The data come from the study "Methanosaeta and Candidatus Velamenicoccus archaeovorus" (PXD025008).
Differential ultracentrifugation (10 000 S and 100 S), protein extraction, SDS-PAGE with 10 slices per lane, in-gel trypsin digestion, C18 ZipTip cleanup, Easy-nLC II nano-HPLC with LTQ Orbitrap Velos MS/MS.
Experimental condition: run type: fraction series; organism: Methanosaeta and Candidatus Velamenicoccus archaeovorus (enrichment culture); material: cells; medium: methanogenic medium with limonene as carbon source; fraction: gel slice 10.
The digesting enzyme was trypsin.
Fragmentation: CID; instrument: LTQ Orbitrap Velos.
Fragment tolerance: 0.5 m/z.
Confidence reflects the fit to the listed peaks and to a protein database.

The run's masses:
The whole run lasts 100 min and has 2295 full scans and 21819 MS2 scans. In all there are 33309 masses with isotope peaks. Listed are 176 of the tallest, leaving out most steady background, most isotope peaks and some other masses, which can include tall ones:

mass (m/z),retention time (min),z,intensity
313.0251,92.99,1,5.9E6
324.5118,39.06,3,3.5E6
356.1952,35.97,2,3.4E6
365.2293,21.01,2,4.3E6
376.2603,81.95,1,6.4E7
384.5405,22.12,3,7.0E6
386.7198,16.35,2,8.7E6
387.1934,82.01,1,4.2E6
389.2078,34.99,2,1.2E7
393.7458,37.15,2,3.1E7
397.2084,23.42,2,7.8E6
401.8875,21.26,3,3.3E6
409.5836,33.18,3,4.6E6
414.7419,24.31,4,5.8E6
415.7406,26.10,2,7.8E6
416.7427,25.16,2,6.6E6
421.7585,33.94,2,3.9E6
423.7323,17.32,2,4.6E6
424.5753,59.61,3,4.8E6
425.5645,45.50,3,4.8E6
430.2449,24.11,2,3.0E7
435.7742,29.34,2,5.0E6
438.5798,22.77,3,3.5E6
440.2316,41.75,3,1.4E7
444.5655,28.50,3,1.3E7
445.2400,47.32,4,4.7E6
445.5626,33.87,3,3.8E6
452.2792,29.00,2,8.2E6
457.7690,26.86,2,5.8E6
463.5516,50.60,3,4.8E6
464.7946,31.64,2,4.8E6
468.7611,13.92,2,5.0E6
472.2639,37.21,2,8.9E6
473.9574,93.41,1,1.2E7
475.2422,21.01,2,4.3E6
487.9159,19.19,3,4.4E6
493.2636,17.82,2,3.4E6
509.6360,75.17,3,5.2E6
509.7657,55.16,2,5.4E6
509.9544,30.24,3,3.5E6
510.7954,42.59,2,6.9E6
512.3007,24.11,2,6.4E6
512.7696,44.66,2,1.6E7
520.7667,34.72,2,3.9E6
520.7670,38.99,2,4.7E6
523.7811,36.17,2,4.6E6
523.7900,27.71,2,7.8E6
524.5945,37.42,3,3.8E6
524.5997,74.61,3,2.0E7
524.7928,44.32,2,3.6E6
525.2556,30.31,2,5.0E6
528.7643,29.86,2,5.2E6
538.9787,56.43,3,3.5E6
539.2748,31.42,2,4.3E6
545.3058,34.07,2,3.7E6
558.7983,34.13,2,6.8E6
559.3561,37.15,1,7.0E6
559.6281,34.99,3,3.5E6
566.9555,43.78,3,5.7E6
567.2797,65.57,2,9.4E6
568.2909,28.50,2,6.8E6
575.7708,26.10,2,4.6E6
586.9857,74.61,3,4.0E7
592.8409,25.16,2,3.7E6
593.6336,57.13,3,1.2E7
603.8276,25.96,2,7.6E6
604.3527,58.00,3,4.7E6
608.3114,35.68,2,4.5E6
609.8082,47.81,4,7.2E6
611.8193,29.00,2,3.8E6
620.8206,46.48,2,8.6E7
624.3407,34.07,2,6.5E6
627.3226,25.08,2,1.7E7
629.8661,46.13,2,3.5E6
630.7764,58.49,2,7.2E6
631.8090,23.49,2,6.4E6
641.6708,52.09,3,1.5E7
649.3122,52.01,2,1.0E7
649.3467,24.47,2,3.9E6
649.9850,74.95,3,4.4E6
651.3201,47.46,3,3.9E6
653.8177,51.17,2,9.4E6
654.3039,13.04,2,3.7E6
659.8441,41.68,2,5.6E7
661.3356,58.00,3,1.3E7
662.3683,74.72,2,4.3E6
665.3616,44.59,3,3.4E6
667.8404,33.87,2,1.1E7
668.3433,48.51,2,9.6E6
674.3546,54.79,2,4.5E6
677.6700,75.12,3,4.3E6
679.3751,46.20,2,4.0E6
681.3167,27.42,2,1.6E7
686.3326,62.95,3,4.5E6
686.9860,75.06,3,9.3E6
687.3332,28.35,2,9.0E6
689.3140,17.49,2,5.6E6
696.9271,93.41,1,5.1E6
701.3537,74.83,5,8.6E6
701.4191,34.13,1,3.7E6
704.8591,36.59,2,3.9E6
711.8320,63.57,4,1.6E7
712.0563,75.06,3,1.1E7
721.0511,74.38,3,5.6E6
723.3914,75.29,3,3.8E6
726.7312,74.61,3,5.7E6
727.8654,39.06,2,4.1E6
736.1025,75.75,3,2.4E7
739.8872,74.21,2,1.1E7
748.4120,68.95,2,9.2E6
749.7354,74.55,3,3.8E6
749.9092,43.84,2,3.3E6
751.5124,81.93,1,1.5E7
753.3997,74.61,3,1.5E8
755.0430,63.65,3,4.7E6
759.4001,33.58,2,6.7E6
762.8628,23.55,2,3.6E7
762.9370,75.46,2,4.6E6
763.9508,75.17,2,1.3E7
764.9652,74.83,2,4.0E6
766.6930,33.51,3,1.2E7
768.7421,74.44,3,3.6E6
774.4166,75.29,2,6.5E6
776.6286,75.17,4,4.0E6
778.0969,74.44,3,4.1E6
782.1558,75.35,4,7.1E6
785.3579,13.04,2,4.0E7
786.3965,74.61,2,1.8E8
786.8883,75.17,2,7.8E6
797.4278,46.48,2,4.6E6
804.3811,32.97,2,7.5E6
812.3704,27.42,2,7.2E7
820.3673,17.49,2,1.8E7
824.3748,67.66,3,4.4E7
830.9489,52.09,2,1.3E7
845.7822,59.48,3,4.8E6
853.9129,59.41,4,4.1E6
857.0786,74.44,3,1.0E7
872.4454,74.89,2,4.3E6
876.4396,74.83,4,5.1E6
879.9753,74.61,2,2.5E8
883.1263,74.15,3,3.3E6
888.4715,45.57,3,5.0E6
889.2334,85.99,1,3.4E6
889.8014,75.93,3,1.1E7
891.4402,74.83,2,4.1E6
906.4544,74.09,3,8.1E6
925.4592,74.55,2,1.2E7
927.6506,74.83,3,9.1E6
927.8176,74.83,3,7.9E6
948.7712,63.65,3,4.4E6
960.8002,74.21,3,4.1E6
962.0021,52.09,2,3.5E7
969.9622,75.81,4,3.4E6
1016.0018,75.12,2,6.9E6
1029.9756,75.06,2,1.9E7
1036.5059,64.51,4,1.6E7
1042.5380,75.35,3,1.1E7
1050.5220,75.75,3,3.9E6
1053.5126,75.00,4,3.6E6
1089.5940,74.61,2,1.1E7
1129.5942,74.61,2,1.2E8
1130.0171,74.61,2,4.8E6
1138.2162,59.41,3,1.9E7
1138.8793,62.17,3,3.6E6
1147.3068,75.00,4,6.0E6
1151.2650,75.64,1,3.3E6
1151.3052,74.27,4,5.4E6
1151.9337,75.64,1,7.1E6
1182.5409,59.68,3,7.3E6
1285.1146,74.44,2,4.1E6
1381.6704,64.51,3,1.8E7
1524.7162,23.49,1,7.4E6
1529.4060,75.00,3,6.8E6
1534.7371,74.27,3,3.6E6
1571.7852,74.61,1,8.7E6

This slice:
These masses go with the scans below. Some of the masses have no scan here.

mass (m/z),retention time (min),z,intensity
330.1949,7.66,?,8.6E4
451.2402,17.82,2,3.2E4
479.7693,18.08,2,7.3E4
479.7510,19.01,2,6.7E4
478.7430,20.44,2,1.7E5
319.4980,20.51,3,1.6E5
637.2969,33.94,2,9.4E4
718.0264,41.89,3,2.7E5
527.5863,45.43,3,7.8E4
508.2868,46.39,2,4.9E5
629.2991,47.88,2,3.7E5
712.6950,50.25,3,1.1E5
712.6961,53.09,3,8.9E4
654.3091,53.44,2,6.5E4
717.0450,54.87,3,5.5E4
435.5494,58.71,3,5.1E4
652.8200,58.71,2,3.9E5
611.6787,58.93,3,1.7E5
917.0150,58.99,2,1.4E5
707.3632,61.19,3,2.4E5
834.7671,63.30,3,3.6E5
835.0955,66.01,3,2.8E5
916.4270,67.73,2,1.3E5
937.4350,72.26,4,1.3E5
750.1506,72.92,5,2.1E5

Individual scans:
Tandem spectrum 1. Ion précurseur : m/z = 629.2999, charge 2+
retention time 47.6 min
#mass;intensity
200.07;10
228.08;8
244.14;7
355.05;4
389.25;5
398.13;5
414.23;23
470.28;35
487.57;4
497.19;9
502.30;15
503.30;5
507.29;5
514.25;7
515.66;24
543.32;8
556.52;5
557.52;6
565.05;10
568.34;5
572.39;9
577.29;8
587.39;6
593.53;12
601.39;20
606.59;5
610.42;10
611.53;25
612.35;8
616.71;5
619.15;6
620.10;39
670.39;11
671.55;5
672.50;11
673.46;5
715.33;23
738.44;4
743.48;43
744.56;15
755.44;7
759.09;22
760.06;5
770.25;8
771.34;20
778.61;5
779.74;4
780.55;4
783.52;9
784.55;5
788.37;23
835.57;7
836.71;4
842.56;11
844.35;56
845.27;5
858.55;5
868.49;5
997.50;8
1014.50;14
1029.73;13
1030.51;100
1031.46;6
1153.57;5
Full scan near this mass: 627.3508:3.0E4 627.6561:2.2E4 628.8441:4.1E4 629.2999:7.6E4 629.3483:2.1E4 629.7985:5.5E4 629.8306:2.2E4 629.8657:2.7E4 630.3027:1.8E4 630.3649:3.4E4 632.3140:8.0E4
Fragment annotation:
m/z 244.14: y2
m/z 470.28: y4
m/z 601.39: y5
m/z 715.33: y6
m/z 844.35: y7
m/z 1030.51: y8
m/z 572.39: y9^2
m/z 228.08: b2
m/z 414.23: b3
m/z 543.32: b4
m/z 788.37: b6
m/z 1014.50: b8
m/z 771.34: b6-NH3
m/z 868.49: b7-NH3
m/z 997.50: b8-NH3
m/z 200.07: a2
m/z 620.10: precursor-H2O^2
m/z 845.27: y7 isotope
m/z 1031.46: y8 isotope
Assignment: NLWENMPEPK
Confidence in the match: secure, 99%

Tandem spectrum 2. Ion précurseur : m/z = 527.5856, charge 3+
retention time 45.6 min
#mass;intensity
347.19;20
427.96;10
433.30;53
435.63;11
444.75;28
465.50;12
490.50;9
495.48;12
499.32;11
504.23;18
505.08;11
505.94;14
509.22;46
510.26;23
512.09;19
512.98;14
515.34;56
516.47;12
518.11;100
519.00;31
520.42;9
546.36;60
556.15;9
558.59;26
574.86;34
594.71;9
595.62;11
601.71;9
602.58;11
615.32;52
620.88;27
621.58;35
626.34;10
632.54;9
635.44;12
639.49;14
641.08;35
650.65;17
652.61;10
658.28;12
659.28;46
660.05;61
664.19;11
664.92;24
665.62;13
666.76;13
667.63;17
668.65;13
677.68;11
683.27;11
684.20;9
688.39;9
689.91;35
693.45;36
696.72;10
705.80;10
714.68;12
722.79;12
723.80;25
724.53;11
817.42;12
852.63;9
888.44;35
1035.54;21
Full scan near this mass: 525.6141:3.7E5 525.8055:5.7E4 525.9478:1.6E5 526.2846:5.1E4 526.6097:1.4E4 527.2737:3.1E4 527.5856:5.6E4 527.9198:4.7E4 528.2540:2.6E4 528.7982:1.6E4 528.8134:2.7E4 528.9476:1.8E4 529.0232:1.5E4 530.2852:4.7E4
Fragment annotation:
m/z 433.30: y3
m/z 546.36: y4
m/z 693.45: y5
m/z 512.09: y8^2
m/z 632.54: y10^2
m/z 689.91: y11^2
m/z 688.39: b6
m/z 817.42: b7
m/z 888.44: b8
m/z 444.75: b8^2
m/z 1035.54: b9
m/z 518.11: b9^2
m/z 574.86: b10^2
m/z 639.49: b11^2
Assignment: SDDKIEEAFIEER
Confidence in the match: secure, 99%

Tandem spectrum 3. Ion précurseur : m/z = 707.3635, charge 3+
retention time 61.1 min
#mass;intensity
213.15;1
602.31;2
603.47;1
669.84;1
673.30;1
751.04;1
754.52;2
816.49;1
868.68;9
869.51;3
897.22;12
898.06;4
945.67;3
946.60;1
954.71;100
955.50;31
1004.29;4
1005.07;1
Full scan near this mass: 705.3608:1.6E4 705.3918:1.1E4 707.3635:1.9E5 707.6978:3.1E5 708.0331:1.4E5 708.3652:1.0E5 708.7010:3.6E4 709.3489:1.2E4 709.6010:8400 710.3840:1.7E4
Fragment annotation:
m/z 602.31: y6
m/z 868.68: y16^2
m/z 897.22: y17^2
m/z 954.71: y18^2
m/z 1004.29: y19^2
m/z 213.15: b2
m/z 945.67: y18-H2O^2
Assignment: LVDGPMAMVFVKDDPVATSK
Confidence in the match: probable, 90%

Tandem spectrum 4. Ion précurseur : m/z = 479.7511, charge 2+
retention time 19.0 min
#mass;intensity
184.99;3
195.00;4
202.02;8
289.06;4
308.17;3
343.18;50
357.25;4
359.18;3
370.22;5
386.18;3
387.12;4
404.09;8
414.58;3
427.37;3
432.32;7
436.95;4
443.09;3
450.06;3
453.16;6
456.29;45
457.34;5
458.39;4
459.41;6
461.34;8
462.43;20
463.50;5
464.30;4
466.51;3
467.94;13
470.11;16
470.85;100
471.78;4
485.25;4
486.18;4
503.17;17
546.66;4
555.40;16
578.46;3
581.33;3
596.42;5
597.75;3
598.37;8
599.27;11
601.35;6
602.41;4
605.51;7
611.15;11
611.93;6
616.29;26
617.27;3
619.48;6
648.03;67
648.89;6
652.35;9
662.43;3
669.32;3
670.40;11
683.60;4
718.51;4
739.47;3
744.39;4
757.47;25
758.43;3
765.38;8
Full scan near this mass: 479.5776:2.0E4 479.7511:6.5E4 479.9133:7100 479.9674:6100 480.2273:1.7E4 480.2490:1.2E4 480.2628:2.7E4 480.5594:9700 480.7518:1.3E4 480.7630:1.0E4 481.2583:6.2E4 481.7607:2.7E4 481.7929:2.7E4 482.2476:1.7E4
Fragment annotation:
m/z 343.18: y3
m/z 456.29: y4
m/z 555.40: y5
m/z 670.40: y6
m/z 757.47: y7
m/z 202.02: b2
m/z 289.06: b3
m/z 404.09: b4
m/z 503.17: b5
m/z 616.29: b6
m/z 652.35: y6-H2O
m/z 739.47: y7-H2O
m/z 184.99: b2-NH3
m/z 386.18: b4-H2O
m/z 387.12: b4-NH3
m/z 485.25: b5-H2O
m/z 598.37: b6-H2O
m/z 599.27: b6-NH3
m/z 470.85: precursor-H2O^2
m/z 457.34: y4 isotope
m/z 617.27: b6 isotope
m/z 758.43: y7 isotope
Assignment: SNSDVIPAR
Confidence in the match: secure, 99%

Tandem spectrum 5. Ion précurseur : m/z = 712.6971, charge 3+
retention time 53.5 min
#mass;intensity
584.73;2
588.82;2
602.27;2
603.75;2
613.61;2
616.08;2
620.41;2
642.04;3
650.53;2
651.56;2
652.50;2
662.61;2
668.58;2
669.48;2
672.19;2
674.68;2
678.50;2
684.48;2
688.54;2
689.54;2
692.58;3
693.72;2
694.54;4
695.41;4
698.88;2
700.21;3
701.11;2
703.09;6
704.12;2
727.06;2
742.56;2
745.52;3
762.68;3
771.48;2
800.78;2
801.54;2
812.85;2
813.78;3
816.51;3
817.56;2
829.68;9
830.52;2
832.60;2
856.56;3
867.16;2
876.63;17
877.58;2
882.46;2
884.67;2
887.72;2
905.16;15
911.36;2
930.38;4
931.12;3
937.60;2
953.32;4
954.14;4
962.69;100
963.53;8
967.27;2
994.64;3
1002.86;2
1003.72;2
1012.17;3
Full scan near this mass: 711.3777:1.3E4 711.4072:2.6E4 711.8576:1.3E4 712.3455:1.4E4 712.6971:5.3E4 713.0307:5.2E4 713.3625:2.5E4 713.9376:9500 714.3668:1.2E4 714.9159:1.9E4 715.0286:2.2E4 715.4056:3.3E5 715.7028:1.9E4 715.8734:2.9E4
Relative to scan 3, the neutral mass is about 16.00 Da heavier. Shared peaks include scan 3's y6. Moved by the same mass, divided by the ion's charge: that scan's y16^2 to 876.63, y17^2 to 905.16, y18^2 to 962.69.
Fragment annotation:
m/z 602.27: y6
m/z 876.63: y16^2
m/z 905.16: y17^2
m/z 962.69: y18^2
m/z 930.38: b9
Assignment: LVDGPMAM[+15.9949]VFVKDDPVATSK
Confidence in the match: favoured, 80%
Other possibilities: LVDGPM[+15.9949]AMVFVKDDPVATSK (outside chance, 20%)
The fragments leave the site open.

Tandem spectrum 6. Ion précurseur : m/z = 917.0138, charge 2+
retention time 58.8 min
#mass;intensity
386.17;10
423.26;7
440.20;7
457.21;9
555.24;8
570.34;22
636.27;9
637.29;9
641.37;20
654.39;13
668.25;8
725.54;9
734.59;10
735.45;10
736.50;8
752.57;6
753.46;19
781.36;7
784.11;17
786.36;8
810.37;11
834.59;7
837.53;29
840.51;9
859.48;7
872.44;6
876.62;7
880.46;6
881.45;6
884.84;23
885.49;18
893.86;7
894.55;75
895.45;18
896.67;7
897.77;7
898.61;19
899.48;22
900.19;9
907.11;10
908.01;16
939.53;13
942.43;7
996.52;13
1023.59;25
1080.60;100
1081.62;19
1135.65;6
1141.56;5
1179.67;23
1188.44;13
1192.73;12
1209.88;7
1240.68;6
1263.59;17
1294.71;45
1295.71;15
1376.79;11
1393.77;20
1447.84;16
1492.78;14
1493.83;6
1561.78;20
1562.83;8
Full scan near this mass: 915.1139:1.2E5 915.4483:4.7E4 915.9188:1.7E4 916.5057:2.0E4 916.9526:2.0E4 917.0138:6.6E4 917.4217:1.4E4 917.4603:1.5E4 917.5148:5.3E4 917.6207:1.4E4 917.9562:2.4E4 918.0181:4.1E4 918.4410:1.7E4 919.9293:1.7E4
Fragment annotation:
m/z 386.17: y3
m/z 457.21: y4
m/z 570.34: y5
m/z 641.37: y6
m/z 837.53: y8
m/z 894.55: y9
m/z 1023.59: y10
m/z 1080.60: y11
m/z 1179.67: y12
m/z 1294.71: y13
m/z 1393.77: y14
m/z 1492.78: y15
m/z 654.39: b6
m/z 753.46: b7
m/z 810.37: b8
m/z 939.53: b9
m/z 996.52: b10
m/z 1192.73: b12
m/z 1263.59: b13
m/z 1376.79: b14
m/z 1447.84: b15
m/z 1561.78: b16
m/z 423.26: b4-NH3
m/z 735.45: b7-H2O
m/z 725.54: a7
m/z 908.01: precursor-H2O^2
m/z 895.45: y9 isotope
m/z 1081.62: y11 isotope
m/z 1295.71: y13 isotope
m/z 1493.83: y15 isotope
m/z 1562.83: b16 isotope
Assignment: QLVVVDVGEGPVALANPR
Confidence in the match: secure, 99%

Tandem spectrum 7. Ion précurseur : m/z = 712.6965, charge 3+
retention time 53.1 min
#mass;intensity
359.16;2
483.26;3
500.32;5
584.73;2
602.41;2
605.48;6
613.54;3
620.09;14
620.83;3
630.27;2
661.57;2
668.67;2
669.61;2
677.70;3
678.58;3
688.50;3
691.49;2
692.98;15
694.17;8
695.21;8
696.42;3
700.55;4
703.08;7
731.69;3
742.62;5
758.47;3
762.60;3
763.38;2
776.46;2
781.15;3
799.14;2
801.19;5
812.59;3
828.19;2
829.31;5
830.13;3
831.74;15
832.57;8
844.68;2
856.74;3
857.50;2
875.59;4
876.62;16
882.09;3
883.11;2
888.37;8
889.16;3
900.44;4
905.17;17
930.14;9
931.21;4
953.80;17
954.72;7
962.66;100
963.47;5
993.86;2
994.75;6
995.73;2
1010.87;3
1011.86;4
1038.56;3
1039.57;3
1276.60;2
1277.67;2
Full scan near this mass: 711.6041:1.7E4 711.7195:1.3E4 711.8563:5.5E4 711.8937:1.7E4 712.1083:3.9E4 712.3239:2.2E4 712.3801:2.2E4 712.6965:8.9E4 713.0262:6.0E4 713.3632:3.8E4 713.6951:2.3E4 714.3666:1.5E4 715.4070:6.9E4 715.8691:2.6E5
Compared with scan 3, the neutral mass is about 16.00 Da heavier. Recurring here: scan 3's y6. Moved by the same mass, divided by the ion's charge: that scan's y16^2 to 876.62, y17^2 to 905.17, y18^2 to 962.66.
Fragment annotation:
m/z 602.41: y6
m/z 762.60: y14^2
m/z 828.19: y15^2
m/z 876.62: y16^2
m/z 905.17: y17^2
m/z 962.66: y18^2
m/z 613.54: b6
m/z 831.74: b8
m/z 953.80: y18-H2O^2
Assignment: LVDGPMAM[+15.9949]VFVKDDPVATSK
Confidence in the match: favoured, 75%
Other possibilities: LVDGPM[+15.9949]AMVFVKDDPVATSK (outside chance, 25%)
The fragments leave the site open.

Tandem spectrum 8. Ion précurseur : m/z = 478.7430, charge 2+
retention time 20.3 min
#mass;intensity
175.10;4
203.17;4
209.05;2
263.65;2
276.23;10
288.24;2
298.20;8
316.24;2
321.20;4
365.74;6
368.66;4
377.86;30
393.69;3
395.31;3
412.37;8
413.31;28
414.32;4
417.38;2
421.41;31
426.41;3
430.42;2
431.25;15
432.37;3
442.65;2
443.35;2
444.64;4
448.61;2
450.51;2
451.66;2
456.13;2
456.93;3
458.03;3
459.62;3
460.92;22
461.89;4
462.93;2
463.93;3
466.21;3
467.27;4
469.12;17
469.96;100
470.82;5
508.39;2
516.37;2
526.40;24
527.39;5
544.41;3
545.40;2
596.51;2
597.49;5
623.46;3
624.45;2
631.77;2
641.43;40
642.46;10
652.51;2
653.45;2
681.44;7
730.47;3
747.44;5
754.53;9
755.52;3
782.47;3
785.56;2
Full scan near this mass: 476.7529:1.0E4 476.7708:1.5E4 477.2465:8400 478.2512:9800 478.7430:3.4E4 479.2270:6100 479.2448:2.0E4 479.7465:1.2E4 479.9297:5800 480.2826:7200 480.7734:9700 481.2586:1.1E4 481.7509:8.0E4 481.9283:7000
Fragment annotation:
m/z 276.23: y2
m/z 413.31: y3
m/z 526.40: y4
m/z 641.43: y5
m/z 754.53: y6
m/z 377.86: y6^2
m/z 421.41: y7^2
m/z 203.17: b2
m/z 316.24: b3
m/z 431.25: b4
m/z 544.41: b5
m/z 681.44: b6
m/z 782.47: b7
m/z 395.31: y3-H2O
m/z 508.39: y4-H2O
m/z 623.46: y5-H2O
m/z 298.20: b3-H2O
m/z 288.24: a3
m/z 516.37: a5
m/z 469.96: precursor-H2O^2
m/z 414.32: y3 isotope
m/z 432.37: b4 isotope
m/z 527.39: y4 isotope
m/z 642.46: y5 isotope
m/z 755.52: y6 isotope
Assignment: DSLDIHTR
Confidence in the match: secure, 99%

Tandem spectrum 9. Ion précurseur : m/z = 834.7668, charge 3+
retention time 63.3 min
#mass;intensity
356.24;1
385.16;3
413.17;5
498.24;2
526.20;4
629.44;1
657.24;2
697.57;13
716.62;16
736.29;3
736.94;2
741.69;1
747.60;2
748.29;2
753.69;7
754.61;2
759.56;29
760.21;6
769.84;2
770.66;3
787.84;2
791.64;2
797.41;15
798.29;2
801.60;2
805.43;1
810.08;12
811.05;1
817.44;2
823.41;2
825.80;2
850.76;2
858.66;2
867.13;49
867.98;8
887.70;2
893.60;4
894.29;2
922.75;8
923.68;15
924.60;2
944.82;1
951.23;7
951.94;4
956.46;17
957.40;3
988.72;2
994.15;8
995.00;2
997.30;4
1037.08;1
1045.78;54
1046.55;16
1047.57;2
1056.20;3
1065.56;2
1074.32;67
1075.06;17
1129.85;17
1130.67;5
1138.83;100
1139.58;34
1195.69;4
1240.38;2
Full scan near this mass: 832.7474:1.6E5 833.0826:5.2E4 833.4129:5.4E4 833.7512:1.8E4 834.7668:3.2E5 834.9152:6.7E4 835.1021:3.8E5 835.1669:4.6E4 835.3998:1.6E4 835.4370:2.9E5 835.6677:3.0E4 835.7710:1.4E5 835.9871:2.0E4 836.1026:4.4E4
Fragment annotation:
m/z 736.29: y13^2
m/z 810.08: y14^2
m/z 867.13: y15^2
m/z 923.68: y16^2
m/z 997.30: y17^2
m/z 1045.78: y18^2
m/z 697.57: y18^3
m/z 1074.32: y19^2
m/z 716.62: y19^3
m/z 1138.83: y20^2
m/z 759.56: y20^3
m/z 797.41: y21^3
m/z 413.17: b4
m/z 1129.85: y20-H2O^2
Assignment: IIEGPFLNFNGSIEEVNPEKQK
Confidence in the match: probable, 90%

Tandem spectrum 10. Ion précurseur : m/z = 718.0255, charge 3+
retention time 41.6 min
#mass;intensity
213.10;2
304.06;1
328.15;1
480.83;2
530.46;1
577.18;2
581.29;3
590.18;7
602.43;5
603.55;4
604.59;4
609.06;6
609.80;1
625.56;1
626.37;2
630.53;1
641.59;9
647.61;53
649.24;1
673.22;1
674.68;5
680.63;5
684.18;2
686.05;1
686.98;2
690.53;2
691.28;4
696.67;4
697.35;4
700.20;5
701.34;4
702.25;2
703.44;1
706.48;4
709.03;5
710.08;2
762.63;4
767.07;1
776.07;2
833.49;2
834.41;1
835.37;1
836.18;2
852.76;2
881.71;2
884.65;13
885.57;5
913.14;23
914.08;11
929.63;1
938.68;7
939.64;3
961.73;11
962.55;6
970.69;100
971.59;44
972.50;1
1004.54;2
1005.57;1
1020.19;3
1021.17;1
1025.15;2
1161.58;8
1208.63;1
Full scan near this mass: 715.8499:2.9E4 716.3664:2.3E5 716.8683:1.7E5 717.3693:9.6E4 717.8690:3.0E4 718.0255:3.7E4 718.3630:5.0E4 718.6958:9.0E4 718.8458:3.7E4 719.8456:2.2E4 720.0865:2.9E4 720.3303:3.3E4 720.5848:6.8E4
Against scan 3, the neutral mass is about 31.99 Da heavier. Recurring here: scan 3's y6. Shifted by that mass, divided by the ion's charge: scan 3's y16^2 to 884.65, y17^2 to 913.14, y18^2 to 970.69, y19^2 to 1020.19.
Fragment annotation:
m/z 602.43: y6
m/z 480.83: y9^2
m/z 762.63: y14^2
m/z 836.18: y15^2
m/z 884.65: y16^2
m/z 590.18: y16^3
m/z 913.14: y17^2
m/z 970.69: y18^2
m/z 647.61: y18^3
m/z 1020.19: y19^2
m/z 776.07: b14^2
m/z 961.73: y18-H2O^2
m/z 641.59: y18-H2O^3
Assignment: LVDGPM[+15.9949]AM[+15.9949]VFVKDDPVATSK
Confidence in the match: secure, 99%

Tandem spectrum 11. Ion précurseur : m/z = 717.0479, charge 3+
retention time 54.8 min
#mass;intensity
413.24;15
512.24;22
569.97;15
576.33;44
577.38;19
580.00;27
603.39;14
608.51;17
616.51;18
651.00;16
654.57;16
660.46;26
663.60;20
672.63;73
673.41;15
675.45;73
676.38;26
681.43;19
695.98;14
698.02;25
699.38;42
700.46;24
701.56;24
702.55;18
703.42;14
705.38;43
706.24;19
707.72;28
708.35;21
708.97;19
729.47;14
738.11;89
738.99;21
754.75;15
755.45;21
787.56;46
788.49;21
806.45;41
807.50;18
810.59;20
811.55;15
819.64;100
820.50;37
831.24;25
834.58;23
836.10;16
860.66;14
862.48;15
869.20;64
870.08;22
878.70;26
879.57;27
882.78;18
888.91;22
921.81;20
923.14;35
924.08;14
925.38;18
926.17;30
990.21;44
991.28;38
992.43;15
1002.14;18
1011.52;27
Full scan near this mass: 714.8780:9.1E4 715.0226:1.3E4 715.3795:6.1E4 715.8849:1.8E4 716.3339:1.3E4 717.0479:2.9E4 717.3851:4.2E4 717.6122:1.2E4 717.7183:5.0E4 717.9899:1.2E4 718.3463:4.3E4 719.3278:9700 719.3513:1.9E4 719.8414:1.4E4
Fragment annotation:
m/z 576.33: y6
m/z 675.45: y7
m/z 806.45: y8
m/z 569.97: y11^2
m/z 698.02: y13^2
m/z 819.64: y15^2
m/z 869.20: y16^2
m/z 990.21: y18^2
m/z 413.24: b4
m/z 512.24: b5
m/z 1011.52: b9
m/z 608.51: b11^2
m/z 672.63: b12^2
m/z 738.11: b13^2
m/z 787.56: b14^2
m/z 923.14: b17^2
m/z 1002.14: b19^2
m/z 577.38: y6 isotope
m/z 676.38: y7 isotope
m/z 807.50: y8 isotope
Assignment: AVELVENKQFGQMVSLAGTK
Confidence in the match: secure, 99%

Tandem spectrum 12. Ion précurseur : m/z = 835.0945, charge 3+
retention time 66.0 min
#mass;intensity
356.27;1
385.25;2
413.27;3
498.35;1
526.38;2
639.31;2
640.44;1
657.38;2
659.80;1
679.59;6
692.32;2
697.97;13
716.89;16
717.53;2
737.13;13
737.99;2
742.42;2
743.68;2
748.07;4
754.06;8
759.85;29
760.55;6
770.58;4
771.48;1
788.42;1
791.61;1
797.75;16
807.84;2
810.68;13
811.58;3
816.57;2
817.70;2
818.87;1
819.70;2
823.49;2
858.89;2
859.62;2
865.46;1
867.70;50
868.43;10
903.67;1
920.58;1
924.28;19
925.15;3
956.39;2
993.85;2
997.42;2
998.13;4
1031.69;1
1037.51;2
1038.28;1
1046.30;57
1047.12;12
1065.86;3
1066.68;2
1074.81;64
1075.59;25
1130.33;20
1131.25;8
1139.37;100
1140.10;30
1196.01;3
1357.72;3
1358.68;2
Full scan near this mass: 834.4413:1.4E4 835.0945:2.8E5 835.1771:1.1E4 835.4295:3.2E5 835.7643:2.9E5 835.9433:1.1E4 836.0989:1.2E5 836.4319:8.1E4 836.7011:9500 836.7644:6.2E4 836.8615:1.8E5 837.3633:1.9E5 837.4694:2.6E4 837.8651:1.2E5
Against scan 9, this peptide measures about 0.98 Da heavier. The peaks in common include scan 9's b4, y18^3, y19^2, y19^3, y20^3 and y21^3.
Fragment annotation:
m/z 1357.72: y12
m/z 679.59: y12^2
m/z 737.13: y13^2
m/z 810.68: y14^2
m/z 867.70: y15^2
m/z 924.28: y16^2
m/z 1046.30: y18^2
m/z 697.97: y18^3
m/z 1074.81: y19^2
m/z 716.89: y19^3
m/z 1139.37: y20^2
m/z 759.85: y20^3
m/z 1196.01: y21^2
m/z 797.75: y21^3
m/z 413.27: b4
m/z 770.58: b7
m/z 1130.33: y20-H2O^2
m/z 771.48: b7 isotope
m/z 1358.68: y12 isotope
Assignment: IIEGPFLNFN[+0.9840]GSIEEVNPEKQK
Confidence in the match: favoured, 80%

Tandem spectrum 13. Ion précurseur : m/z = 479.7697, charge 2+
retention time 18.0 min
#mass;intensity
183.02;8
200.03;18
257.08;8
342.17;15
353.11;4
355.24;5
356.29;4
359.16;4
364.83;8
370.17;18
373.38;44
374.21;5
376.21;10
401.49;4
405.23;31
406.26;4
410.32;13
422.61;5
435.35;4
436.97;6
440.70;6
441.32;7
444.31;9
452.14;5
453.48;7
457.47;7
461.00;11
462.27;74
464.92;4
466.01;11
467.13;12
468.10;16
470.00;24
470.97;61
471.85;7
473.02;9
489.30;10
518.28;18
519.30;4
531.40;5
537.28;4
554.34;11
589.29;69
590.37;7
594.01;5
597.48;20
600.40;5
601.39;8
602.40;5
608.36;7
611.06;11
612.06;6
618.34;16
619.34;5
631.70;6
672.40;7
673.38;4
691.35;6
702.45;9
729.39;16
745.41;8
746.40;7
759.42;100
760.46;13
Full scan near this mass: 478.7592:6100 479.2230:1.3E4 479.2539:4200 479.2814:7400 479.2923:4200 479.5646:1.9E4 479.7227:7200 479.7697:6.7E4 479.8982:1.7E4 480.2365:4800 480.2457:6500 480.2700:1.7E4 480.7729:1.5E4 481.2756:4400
Fragment annotation:
m/z 405.23: y4
m/z 518.28: y5
m/z 589.29: y6
m/z 702.45: y7
m/z 759.42: y8
m/z 444.31: y9^2
m/z 200.03: b2
m/z 257.08: b3
m/z 370.17: b4
m/z 441.32: b5
m/z 554.34: b6
m/z 183.02: b2-NH3
m/z 353.11: b4-NH3
m/z 537.28: b6-NH3
m/z 342.17: a4
m/z 470.97: precursor-H2O^2
m/z 406.26: y4 isotope
m/z 519.30: y5 isotope
m/z 590.37: y6 isotope
m/z 760.46: y8 isotope
Assignment: AQGIAIGNSK
Confidence in the match: secure, 99%

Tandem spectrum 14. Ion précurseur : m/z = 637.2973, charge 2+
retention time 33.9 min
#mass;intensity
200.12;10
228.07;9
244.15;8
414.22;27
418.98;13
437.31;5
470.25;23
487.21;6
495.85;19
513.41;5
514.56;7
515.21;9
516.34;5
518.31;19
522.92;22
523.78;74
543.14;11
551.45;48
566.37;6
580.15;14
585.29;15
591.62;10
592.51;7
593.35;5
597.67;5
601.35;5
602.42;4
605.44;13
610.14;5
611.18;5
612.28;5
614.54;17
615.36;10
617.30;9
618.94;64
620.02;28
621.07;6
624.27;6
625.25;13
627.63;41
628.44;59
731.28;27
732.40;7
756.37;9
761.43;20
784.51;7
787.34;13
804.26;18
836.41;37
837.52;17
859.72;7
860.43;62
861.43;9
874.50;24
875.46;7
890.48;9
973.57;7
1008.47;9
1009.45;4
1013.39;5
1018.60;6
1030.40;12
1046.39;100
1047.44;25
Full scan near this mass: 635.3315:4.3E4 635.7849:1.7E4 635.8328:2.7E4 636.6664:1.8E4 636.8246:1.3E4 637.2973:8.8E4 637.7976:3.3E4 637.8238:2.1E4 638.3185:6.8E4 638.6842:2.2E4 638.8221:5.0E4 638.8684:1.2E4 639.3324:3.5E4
Compared with scan 1, this peptide measures about 15.99 Da heavier. Shared peaks include that scan's b2, b3, b4, y2 and y4. Shifted by that mass: that scan's b6 to 804.26, b8 to 1030.40, y5 to 617.30, y6 to 731.28, y7 to 860.43.
Fragment annotation:
m/z 244.15: y2
m/z 470.25: y4
m/z 617.30: y5
m/z 731.28: y6
m/z 860.43: y7
m/z 1046.39: y8
m/z 523.78: y8^2
m/z 228.07: b2
m/z 414.22: b3
m/z 543.14: b4
m/z 804.26: b6
m/z 1030.40: b8
m/z 787.34: b6-NH3
m/z 1013.39: b8-NH3
m/z 200.12: a2
m/z 515.21: a4
m/z 628.44: precursor-H2O^2
m/z 732.40: y6 isotope
m/z 861.43: y7 isotope
m/z 1047.44: y8 isotope
Assignment: NLWENM[+15.9949]PEPK
Confidence in the match: secure, 99%

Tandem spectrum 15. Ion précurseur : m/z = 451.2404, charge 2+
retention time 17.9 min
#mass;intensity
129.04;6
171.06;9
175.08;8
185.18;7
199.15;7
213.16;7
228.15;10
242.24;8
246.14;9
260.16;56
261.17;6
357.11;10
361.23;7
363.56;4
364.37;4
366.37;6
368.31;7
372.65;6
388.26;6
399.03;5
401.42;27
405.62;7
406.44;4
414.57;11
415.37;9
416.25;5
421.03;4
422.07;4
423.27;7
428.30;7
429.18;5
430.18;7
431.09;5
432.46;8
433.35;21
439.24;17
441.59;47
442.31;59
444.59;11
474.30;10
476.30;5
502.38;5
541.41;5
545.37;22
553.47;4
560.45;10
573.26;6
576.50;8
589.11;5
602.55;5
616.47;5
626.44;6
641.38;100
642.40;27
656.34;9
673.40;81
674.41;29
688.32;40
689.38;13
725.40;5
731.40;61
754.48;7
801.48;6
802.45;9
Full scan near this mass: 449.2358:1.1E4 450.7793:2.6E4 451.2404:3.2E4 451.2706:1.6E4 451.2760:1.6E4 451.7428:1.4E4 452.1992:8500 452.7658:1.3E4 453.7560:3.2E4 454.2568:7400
Fragment annotation:
m/z 175.08: y1
m/z 246.14: y2
m/z 361.23: y3
m/z 474.30: y4
m/z 545.37: y5
m/z 674.41: y6
m/z 731.40: y7
m/z 802.45: y8
m/z 171.06: b2
m/z 228.15: b3
m/z 357.11: b4
m/z 428.30: b5
m/z 541.41: b6
m/z 656.34: b7
m/z 442.31: precursor-H2O^2
Assignment: VAGEALDAR
Confidence in the match: secure, 99%

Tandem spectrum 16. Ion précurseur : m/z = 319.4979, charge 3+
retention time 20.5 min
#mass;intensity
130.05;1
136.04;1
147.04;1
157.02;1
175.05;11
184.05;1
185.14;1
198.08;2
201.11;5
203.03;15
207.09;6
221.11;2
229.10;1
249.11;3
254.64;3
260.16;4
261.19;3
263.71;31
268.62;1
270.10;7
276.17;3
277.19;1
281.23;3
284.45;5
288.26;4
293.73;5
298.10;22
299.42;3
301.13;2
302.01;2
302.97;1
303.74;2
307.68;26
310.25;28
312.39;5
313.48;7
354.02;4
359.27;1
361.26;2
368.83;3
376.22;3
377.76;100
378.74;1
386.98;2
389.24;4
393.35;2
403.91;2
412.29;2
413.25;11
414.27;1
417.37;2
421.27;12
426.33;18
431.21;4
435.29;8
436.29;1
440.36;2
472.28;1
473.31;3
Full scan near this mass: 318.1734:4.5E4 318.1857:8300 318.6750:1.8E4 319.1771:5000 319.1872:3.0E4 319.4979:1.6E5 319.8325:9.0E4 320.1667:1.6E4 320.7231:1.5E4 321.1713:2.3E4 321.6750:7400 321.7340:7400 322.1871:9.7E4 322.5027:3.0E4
The same neutral mass as scan 8, in a different charge state and at about the same time. The peaks in common include that scan's b2, b4, y2, y3, y6^2 and y7^2.
Fragment annotation:
m/z 276.17: y2
m/z 413.25: y3
m/z 263.71: y4^2
m/z 377.76: y6^2
m/z 421.27: y7^2
m/z 203.03: b2
m/z 431.21: b4
m/z 298.10: b3-H2O
m/z 175.05: y1 or a2
m/z 414.27: y3 isotope
Assignment: DSLDIHTR
Confidence in the match: secure, 99%

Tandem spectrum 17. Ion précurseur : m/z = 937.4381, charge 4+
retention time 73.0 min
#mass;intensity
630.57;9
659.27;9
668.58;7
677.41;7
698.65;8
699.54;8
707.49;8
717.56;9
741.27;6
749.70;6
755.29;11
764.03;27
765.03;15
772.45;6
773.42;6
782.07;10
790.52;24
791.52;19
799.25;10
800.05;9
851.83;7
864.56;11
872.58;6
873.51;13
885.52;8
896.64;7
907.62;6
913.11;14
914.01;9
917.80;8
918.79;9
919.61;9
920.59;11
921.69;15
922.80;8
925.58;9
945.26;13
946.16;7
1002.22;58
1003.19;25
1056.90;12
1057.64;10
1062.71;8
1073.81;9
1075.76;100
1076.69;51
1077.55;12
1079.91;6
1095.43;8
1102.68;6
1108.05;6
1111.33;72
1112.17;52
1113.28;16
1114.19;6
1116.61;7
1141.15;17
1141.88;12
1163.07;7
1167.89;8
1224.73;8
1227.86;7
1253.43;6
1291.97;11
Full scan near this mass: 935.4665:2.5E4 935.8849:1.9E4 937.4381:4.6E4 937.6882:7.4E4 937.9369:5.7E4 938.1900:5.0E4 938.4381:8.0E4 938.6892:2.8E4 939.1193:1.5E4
Fragment annotation:
m/z 896.64: y16^2
m/z 945.26: y17^2
m/z 630.57: y17^3
m/z 1002.22: y18^2
m/z 1075.76: y19^2
m/z 717.56: y19^3
m/z 1111.33: y20^2
m/z 1224.73: y22^2
m/z 918.79: y25^3
m/z 1141.15: y31^3
m/z 1095.43: b9
m/z 707.49: b12^2
m/z 764.03: b13^2
m/z 659.27: b5-H2O or y6-H2O
Assignment: YYHVNADMTFGNLAFNPDDYHAAVDEVIAAM[+15.9949]KK
Confidence in the match: probable, 90%

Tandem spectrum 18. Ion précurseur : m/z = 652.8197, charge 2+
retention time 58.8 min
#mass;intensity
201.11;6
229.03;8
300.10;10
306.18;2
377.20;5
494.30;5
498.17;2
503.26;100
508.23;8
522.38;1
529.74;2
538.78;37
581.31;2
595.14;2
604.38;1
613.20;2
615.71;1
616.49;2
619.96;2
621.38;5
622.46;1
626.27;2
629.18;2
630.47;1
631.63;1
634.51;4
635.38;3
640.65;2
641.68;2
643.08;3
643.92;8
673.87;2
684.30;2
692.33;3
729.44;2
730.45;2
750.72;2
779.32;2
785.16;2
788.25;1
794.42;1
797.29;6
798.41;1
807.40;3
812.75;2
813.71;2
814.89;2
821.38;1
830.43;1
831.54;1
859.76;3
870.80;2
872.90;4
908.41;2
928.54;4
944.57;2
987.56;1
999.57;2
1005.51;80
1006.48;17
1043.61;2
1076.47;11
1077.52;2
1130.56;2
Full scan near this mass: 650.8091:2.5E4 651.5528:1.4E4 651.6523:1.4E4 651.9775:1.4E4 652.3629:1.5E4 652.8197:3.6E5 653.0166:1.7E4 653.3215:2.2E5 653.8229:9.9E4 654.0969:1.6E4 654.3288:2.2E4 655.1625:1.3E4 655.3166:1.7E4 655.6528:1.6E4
Fragment annotation:
m/z 377.20: y3
m/z 508.23: y4
m/z 621.38: y5
m/z 692.33: y6
m/z 807.40: y7
m/z 908.41: y8
m/z 1005.51: y9
m/z 503.26: y9^2
m/z 1076.47: y10
m/z 538.78: y10^2
m/z 229.03: b2
m/z 300.10: b3
m/z 613.20: b6
m/z 684.30: b7
m/z 797.29: b8
m/z 928.54: b9
m/z 999.57: b10
m/z 1130.56: b11
m/z 494.30: y9-H2O^2
m/z 201.11: a2
m/z 643.92: precursor-H2O^2
m/z 622.46: y5 isotope
m/z 798.41: b8 isotope
m/z 1006.48: y9 isotope
m/z 1077.52: y10 isotope
Assignment: DLAPTDAIMAMR
Confidence in the match: secure, 99%

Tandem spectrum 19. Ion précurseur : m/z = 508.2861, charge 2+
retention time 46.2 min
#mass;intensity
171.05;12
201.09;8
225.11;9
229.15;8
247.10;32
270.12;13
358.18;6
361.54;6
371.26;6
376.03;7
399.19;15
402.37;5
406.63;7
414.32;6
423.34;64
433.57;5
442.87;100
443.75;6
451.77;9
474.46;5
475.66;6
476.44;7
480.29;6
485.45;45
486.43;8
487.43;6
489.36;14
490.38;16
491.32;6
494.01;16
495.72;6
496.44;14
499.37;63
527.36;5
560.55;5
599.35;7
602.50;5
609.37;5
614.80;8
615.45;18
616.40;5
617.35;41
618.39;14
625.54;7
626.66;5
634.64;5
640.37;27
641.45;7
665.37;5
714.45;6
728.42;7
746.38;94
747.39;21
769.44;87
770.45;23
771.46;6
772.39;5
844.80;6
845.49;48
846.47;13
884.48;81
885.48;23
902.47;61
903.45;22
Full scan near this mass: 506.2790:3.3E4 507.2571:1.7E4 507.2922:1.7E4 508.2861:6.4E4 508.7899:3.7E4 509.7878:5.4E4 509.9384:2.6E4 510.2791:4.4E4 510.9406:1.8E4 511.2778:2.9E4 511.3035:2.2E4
Fragment annotation:
m/z 247.10: y2
m/z 489.36: y4
m/z 617.35: y5
m/z 746.38: y6
m/z 845.49: y7
m/z 423.34: y7^2
m/z 902.47: y8
m/z 451.77: y8^2
m/z 171.05: b2
m/z 270.12: b3
m/z 399.19: b4
m/z 527.36: b5
m/z 640.37: b6
m/z 769.44: b7
m/z 884.48: b8
m/z 229.15: y2-H2O
m/z 358.18: y3-H2O
m/z 599.35: y5-H2O
m/z 728.42: y6-H2O
m/z 371.26: a4
m/z 442.87: b8^2 or y8-H2O^2
m/z 499.37: precursor-H2O^2
m/z 618.39: y5 isotope
m/z 641.45: b6 isotope
m/z 747.39: y6 isotope
m/z 770.45: b7 isotope
m/z 846.47: y7 isotope
m/z 903.45: y8 isotope
Assignment: LGVEKLEDI
Confidence in the match: secure, 99%

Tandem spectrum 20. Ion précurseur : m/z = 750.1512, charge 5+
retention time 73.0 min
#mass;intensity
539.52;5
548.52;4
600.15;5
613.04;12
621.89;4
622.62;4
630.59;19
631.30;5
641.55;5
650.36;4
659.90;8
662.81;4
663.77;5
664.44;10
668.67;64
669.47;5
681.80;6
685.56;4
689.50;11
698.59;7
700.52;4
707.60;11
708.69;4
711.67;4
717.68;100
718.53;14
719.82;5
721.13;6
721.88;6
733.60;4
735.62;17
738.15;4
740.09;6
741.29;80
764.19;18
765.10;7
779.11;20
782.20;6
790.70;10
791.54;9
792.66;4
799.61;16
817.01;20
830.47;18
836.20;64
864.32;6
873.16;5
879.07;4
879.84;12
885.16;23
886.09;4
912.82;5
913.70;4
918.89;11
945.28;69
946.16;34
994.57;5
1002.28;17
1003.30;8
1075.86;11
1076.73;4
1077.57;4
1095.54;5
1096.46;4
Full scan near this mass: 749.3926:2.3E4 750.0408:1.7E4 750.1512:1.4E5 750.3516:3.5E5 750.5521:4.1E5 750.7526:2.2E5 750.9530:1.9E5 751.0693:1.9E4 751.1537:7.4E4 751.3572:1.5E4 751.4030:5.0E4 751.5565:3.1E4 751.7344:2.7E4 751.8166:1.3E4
Same neutral mass as scan 17, at another charge and at about the same time. Shared peaks include that scan's b9, b12^2, b13^2, y17^2, y17^3, y18^2, y19^2 and y19^3.
Fragment annotation:
m/z 945.28: y17^2
m/z 630.59: y17^3
m/z 1002.28: y18^2
m/z 668.67: y18^3
m/z 1075.86: y19^2
m/z 717.68: y19^3
m/z 741.29: y20^3
m/z 779.11: y21^3
m/z 817.01: y22^3
m/z 836.20: y23^3
m/z 885.16: y24^3
m/z 1095.54: b9
m/z 707.60: b12^2
m/z 764.19: b13^2
m/z 799.61: b14^2
m/z 1096.46: b9 isotope
Assignment: YYHVNADMTFGNLAFNPDDYHAAVDEVIAAM[+15.9949]KK
Confidence in the match: probable, 90%

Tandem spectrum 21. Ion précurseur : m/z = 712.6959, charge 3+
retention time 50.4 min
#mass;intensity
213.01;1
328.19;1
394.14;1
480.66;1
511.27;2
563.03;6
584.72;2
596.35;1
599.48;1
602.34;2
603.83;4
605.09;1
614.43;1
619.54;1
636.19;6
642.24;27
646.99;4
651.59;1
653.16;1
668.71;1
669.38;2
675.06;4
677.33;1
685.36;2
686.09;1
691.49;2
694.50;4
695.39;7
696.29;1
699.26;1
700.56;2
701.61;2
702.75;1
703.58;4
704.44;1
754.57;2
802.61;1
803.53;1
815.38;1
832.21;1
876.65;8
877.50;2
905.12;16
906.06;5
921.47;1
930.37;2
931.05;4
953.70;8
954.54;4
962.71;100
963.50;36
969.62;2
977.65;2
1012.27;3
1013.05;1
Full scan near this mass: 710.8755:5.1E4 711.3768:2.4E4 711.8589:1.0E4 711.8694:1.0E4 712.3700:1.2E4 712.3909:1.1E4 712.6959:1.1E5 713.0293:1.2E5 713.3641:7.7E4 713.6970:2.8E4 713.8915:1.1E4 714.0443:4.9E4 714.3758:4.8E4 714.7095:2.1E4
Compared with scan 10, the neutral mass is about 15.99 Da lighter. Shared peaks include that scan's y6. Shifted by that mass, divided by the ion's charge: that scan's y14^2 to 754.57, y16^2 to 876.65, y17^2 to 905.12, y18^2 to 962.71, y18^3 to 642.24.
Fragment annotation:
m/z 602.34: y6
m/z 754.57: y14^2
m/z 876.65: y16^2
m/z 905.12: y17^2
m/z 962.71: y18^2
m/z 642.24: y18^3
m/z 1012.27: y19^2
m/z 675.06: y19^3
Assignment: LVDGPM[+15.9949]AMVFVKDDPVATSK
Confidence in the match: favoured, 80%
Other possibilities: LVDGPMAM[+15.9949]VFVKDDPVATSK (outside chance, 15%)
The fragments leave the site open.

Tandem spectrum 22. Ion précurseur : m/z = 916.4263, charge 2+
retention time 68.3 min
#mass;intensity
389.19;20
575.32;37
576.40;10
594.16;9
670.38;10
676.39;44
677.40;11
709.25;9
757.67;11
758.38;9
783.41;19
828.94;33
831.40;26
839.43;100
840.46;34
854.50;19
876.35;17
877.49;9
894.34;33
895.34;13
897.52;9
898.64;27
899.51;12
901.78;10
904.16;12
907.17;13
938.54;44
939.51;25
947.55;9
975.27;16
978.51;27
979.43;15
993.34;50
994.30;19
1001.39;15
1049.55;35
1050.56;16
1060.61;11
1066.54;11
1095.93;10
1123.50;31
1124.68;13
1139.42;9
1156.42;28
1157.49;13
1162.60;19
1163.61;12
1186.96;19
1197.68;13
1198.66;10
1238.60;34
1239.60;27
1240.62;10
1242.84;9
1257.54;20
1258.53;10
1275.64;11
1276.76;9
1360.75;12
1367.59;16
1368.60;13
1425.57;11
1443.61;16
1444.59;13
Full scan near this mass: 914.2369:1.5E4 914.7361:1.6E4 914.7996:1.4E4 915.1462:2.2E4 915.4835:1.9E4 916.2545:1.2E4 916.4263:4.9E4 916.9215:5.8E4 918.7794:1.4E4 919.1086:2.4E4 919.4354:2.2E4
Fragment annotation:
m/z 389.19: y3
m/z 575.32: y4
m/z 676.39: y5
m/z 839.43: y6
m/z 938.54: y7
m/z 1066.54: y8
m/z 1123.50: y9
m/z 1238.60: y10
m/z 1367.59: y11
m/z 594.16: b5
m/z 709.25: b6
m/z 894.34: b8
m/z 993.34: b9
m/z 1156.42: b10
m/z 1257.54: b11
m/z 1443.61: b12
m/z 1049.55: y8-NH3
m/z 876.35: b8-H2O
m/z 1139.42: b10-NH3
m/z 1425.57: b12-H2O
m/z 576.40: y4 isotope
m/z 677.40: y5 isotope
m/z 840.46: y6 isotope
m/z 877.49: b8-H2O isotope
m/z 895.34: b8 isotope
m/z 939.51: y7 isotope
m/z 994.30: b9 isotope
m/z 1050.56: y8-NH3 isotope
m/z 1124.68: y9 isotope
m/z 1157.49: b10 isotope
m/z 1239.60: y10 isotope
m/z 1258.53: b11 isotope
m/z 1368.60: y11 isotope
m/z 1444.59: b12 isotope
Assignment: ADMFEDGQVYTWTLR
Confidence in the match: probable, 90%

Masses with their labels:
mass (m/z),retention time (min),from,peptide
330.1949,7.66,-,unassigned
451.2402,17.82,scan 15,VAGEALDAR
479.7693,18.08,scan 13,AQGIAIGNSK
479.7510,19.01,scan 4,SNSDVIPAR
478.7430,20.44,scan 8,DSLDIHTR
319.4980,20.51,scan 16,DSLDIHTR
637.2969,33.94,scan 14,NLWENM[+15.9949]PEPK
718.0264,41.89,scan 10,LVDGPM[+15.9949]AM[+15.9949]VFVKDDPVATSK
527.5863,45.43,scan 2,SDDKIEEAFIEER
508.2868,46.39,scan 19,LGVEKLEDI
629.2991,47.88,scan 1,NLWENMPEPK
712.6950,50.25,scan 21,LVDGPM[+15.9949]AMVFVKDDPVATSK (site uncertain)
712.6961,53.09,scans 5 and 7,LVDGPMAM[+15.9949]VFVKDDPVATSK (site uncertain)
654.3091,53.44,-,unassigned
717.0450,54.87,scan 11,AVELVENKQFGQMVSLAGTK
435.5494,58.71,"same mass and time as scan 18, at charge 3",DLAPTDAIMAMR
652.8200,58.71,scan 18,DLAPTDAIMAMR
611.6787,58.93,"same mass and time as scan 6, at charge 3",QLVVVDVGEGPVALANPR
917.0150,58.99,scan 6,QLVVVDVGEGPVALANPR
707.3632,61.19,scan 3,LVDGPMAMVFVKDDPVATSK
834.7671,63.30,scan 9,IIEGPFLNFNGSIEEVNPEKQK
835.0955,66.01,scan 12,IIEGPFLNFN[+0.9840]GSIEEVNPEKQK (uncertain)
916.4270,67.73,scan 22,ADMFEDGQVYTWTLR
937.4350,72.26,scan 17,YYHVNADMTFGNLAFNPDDYHAAVDEVIAAM[+15.9949]KK
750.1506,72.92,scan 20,YYHVNADMTFGNLAFNPDDYHAAVDEVIAAM[+15.9949]KK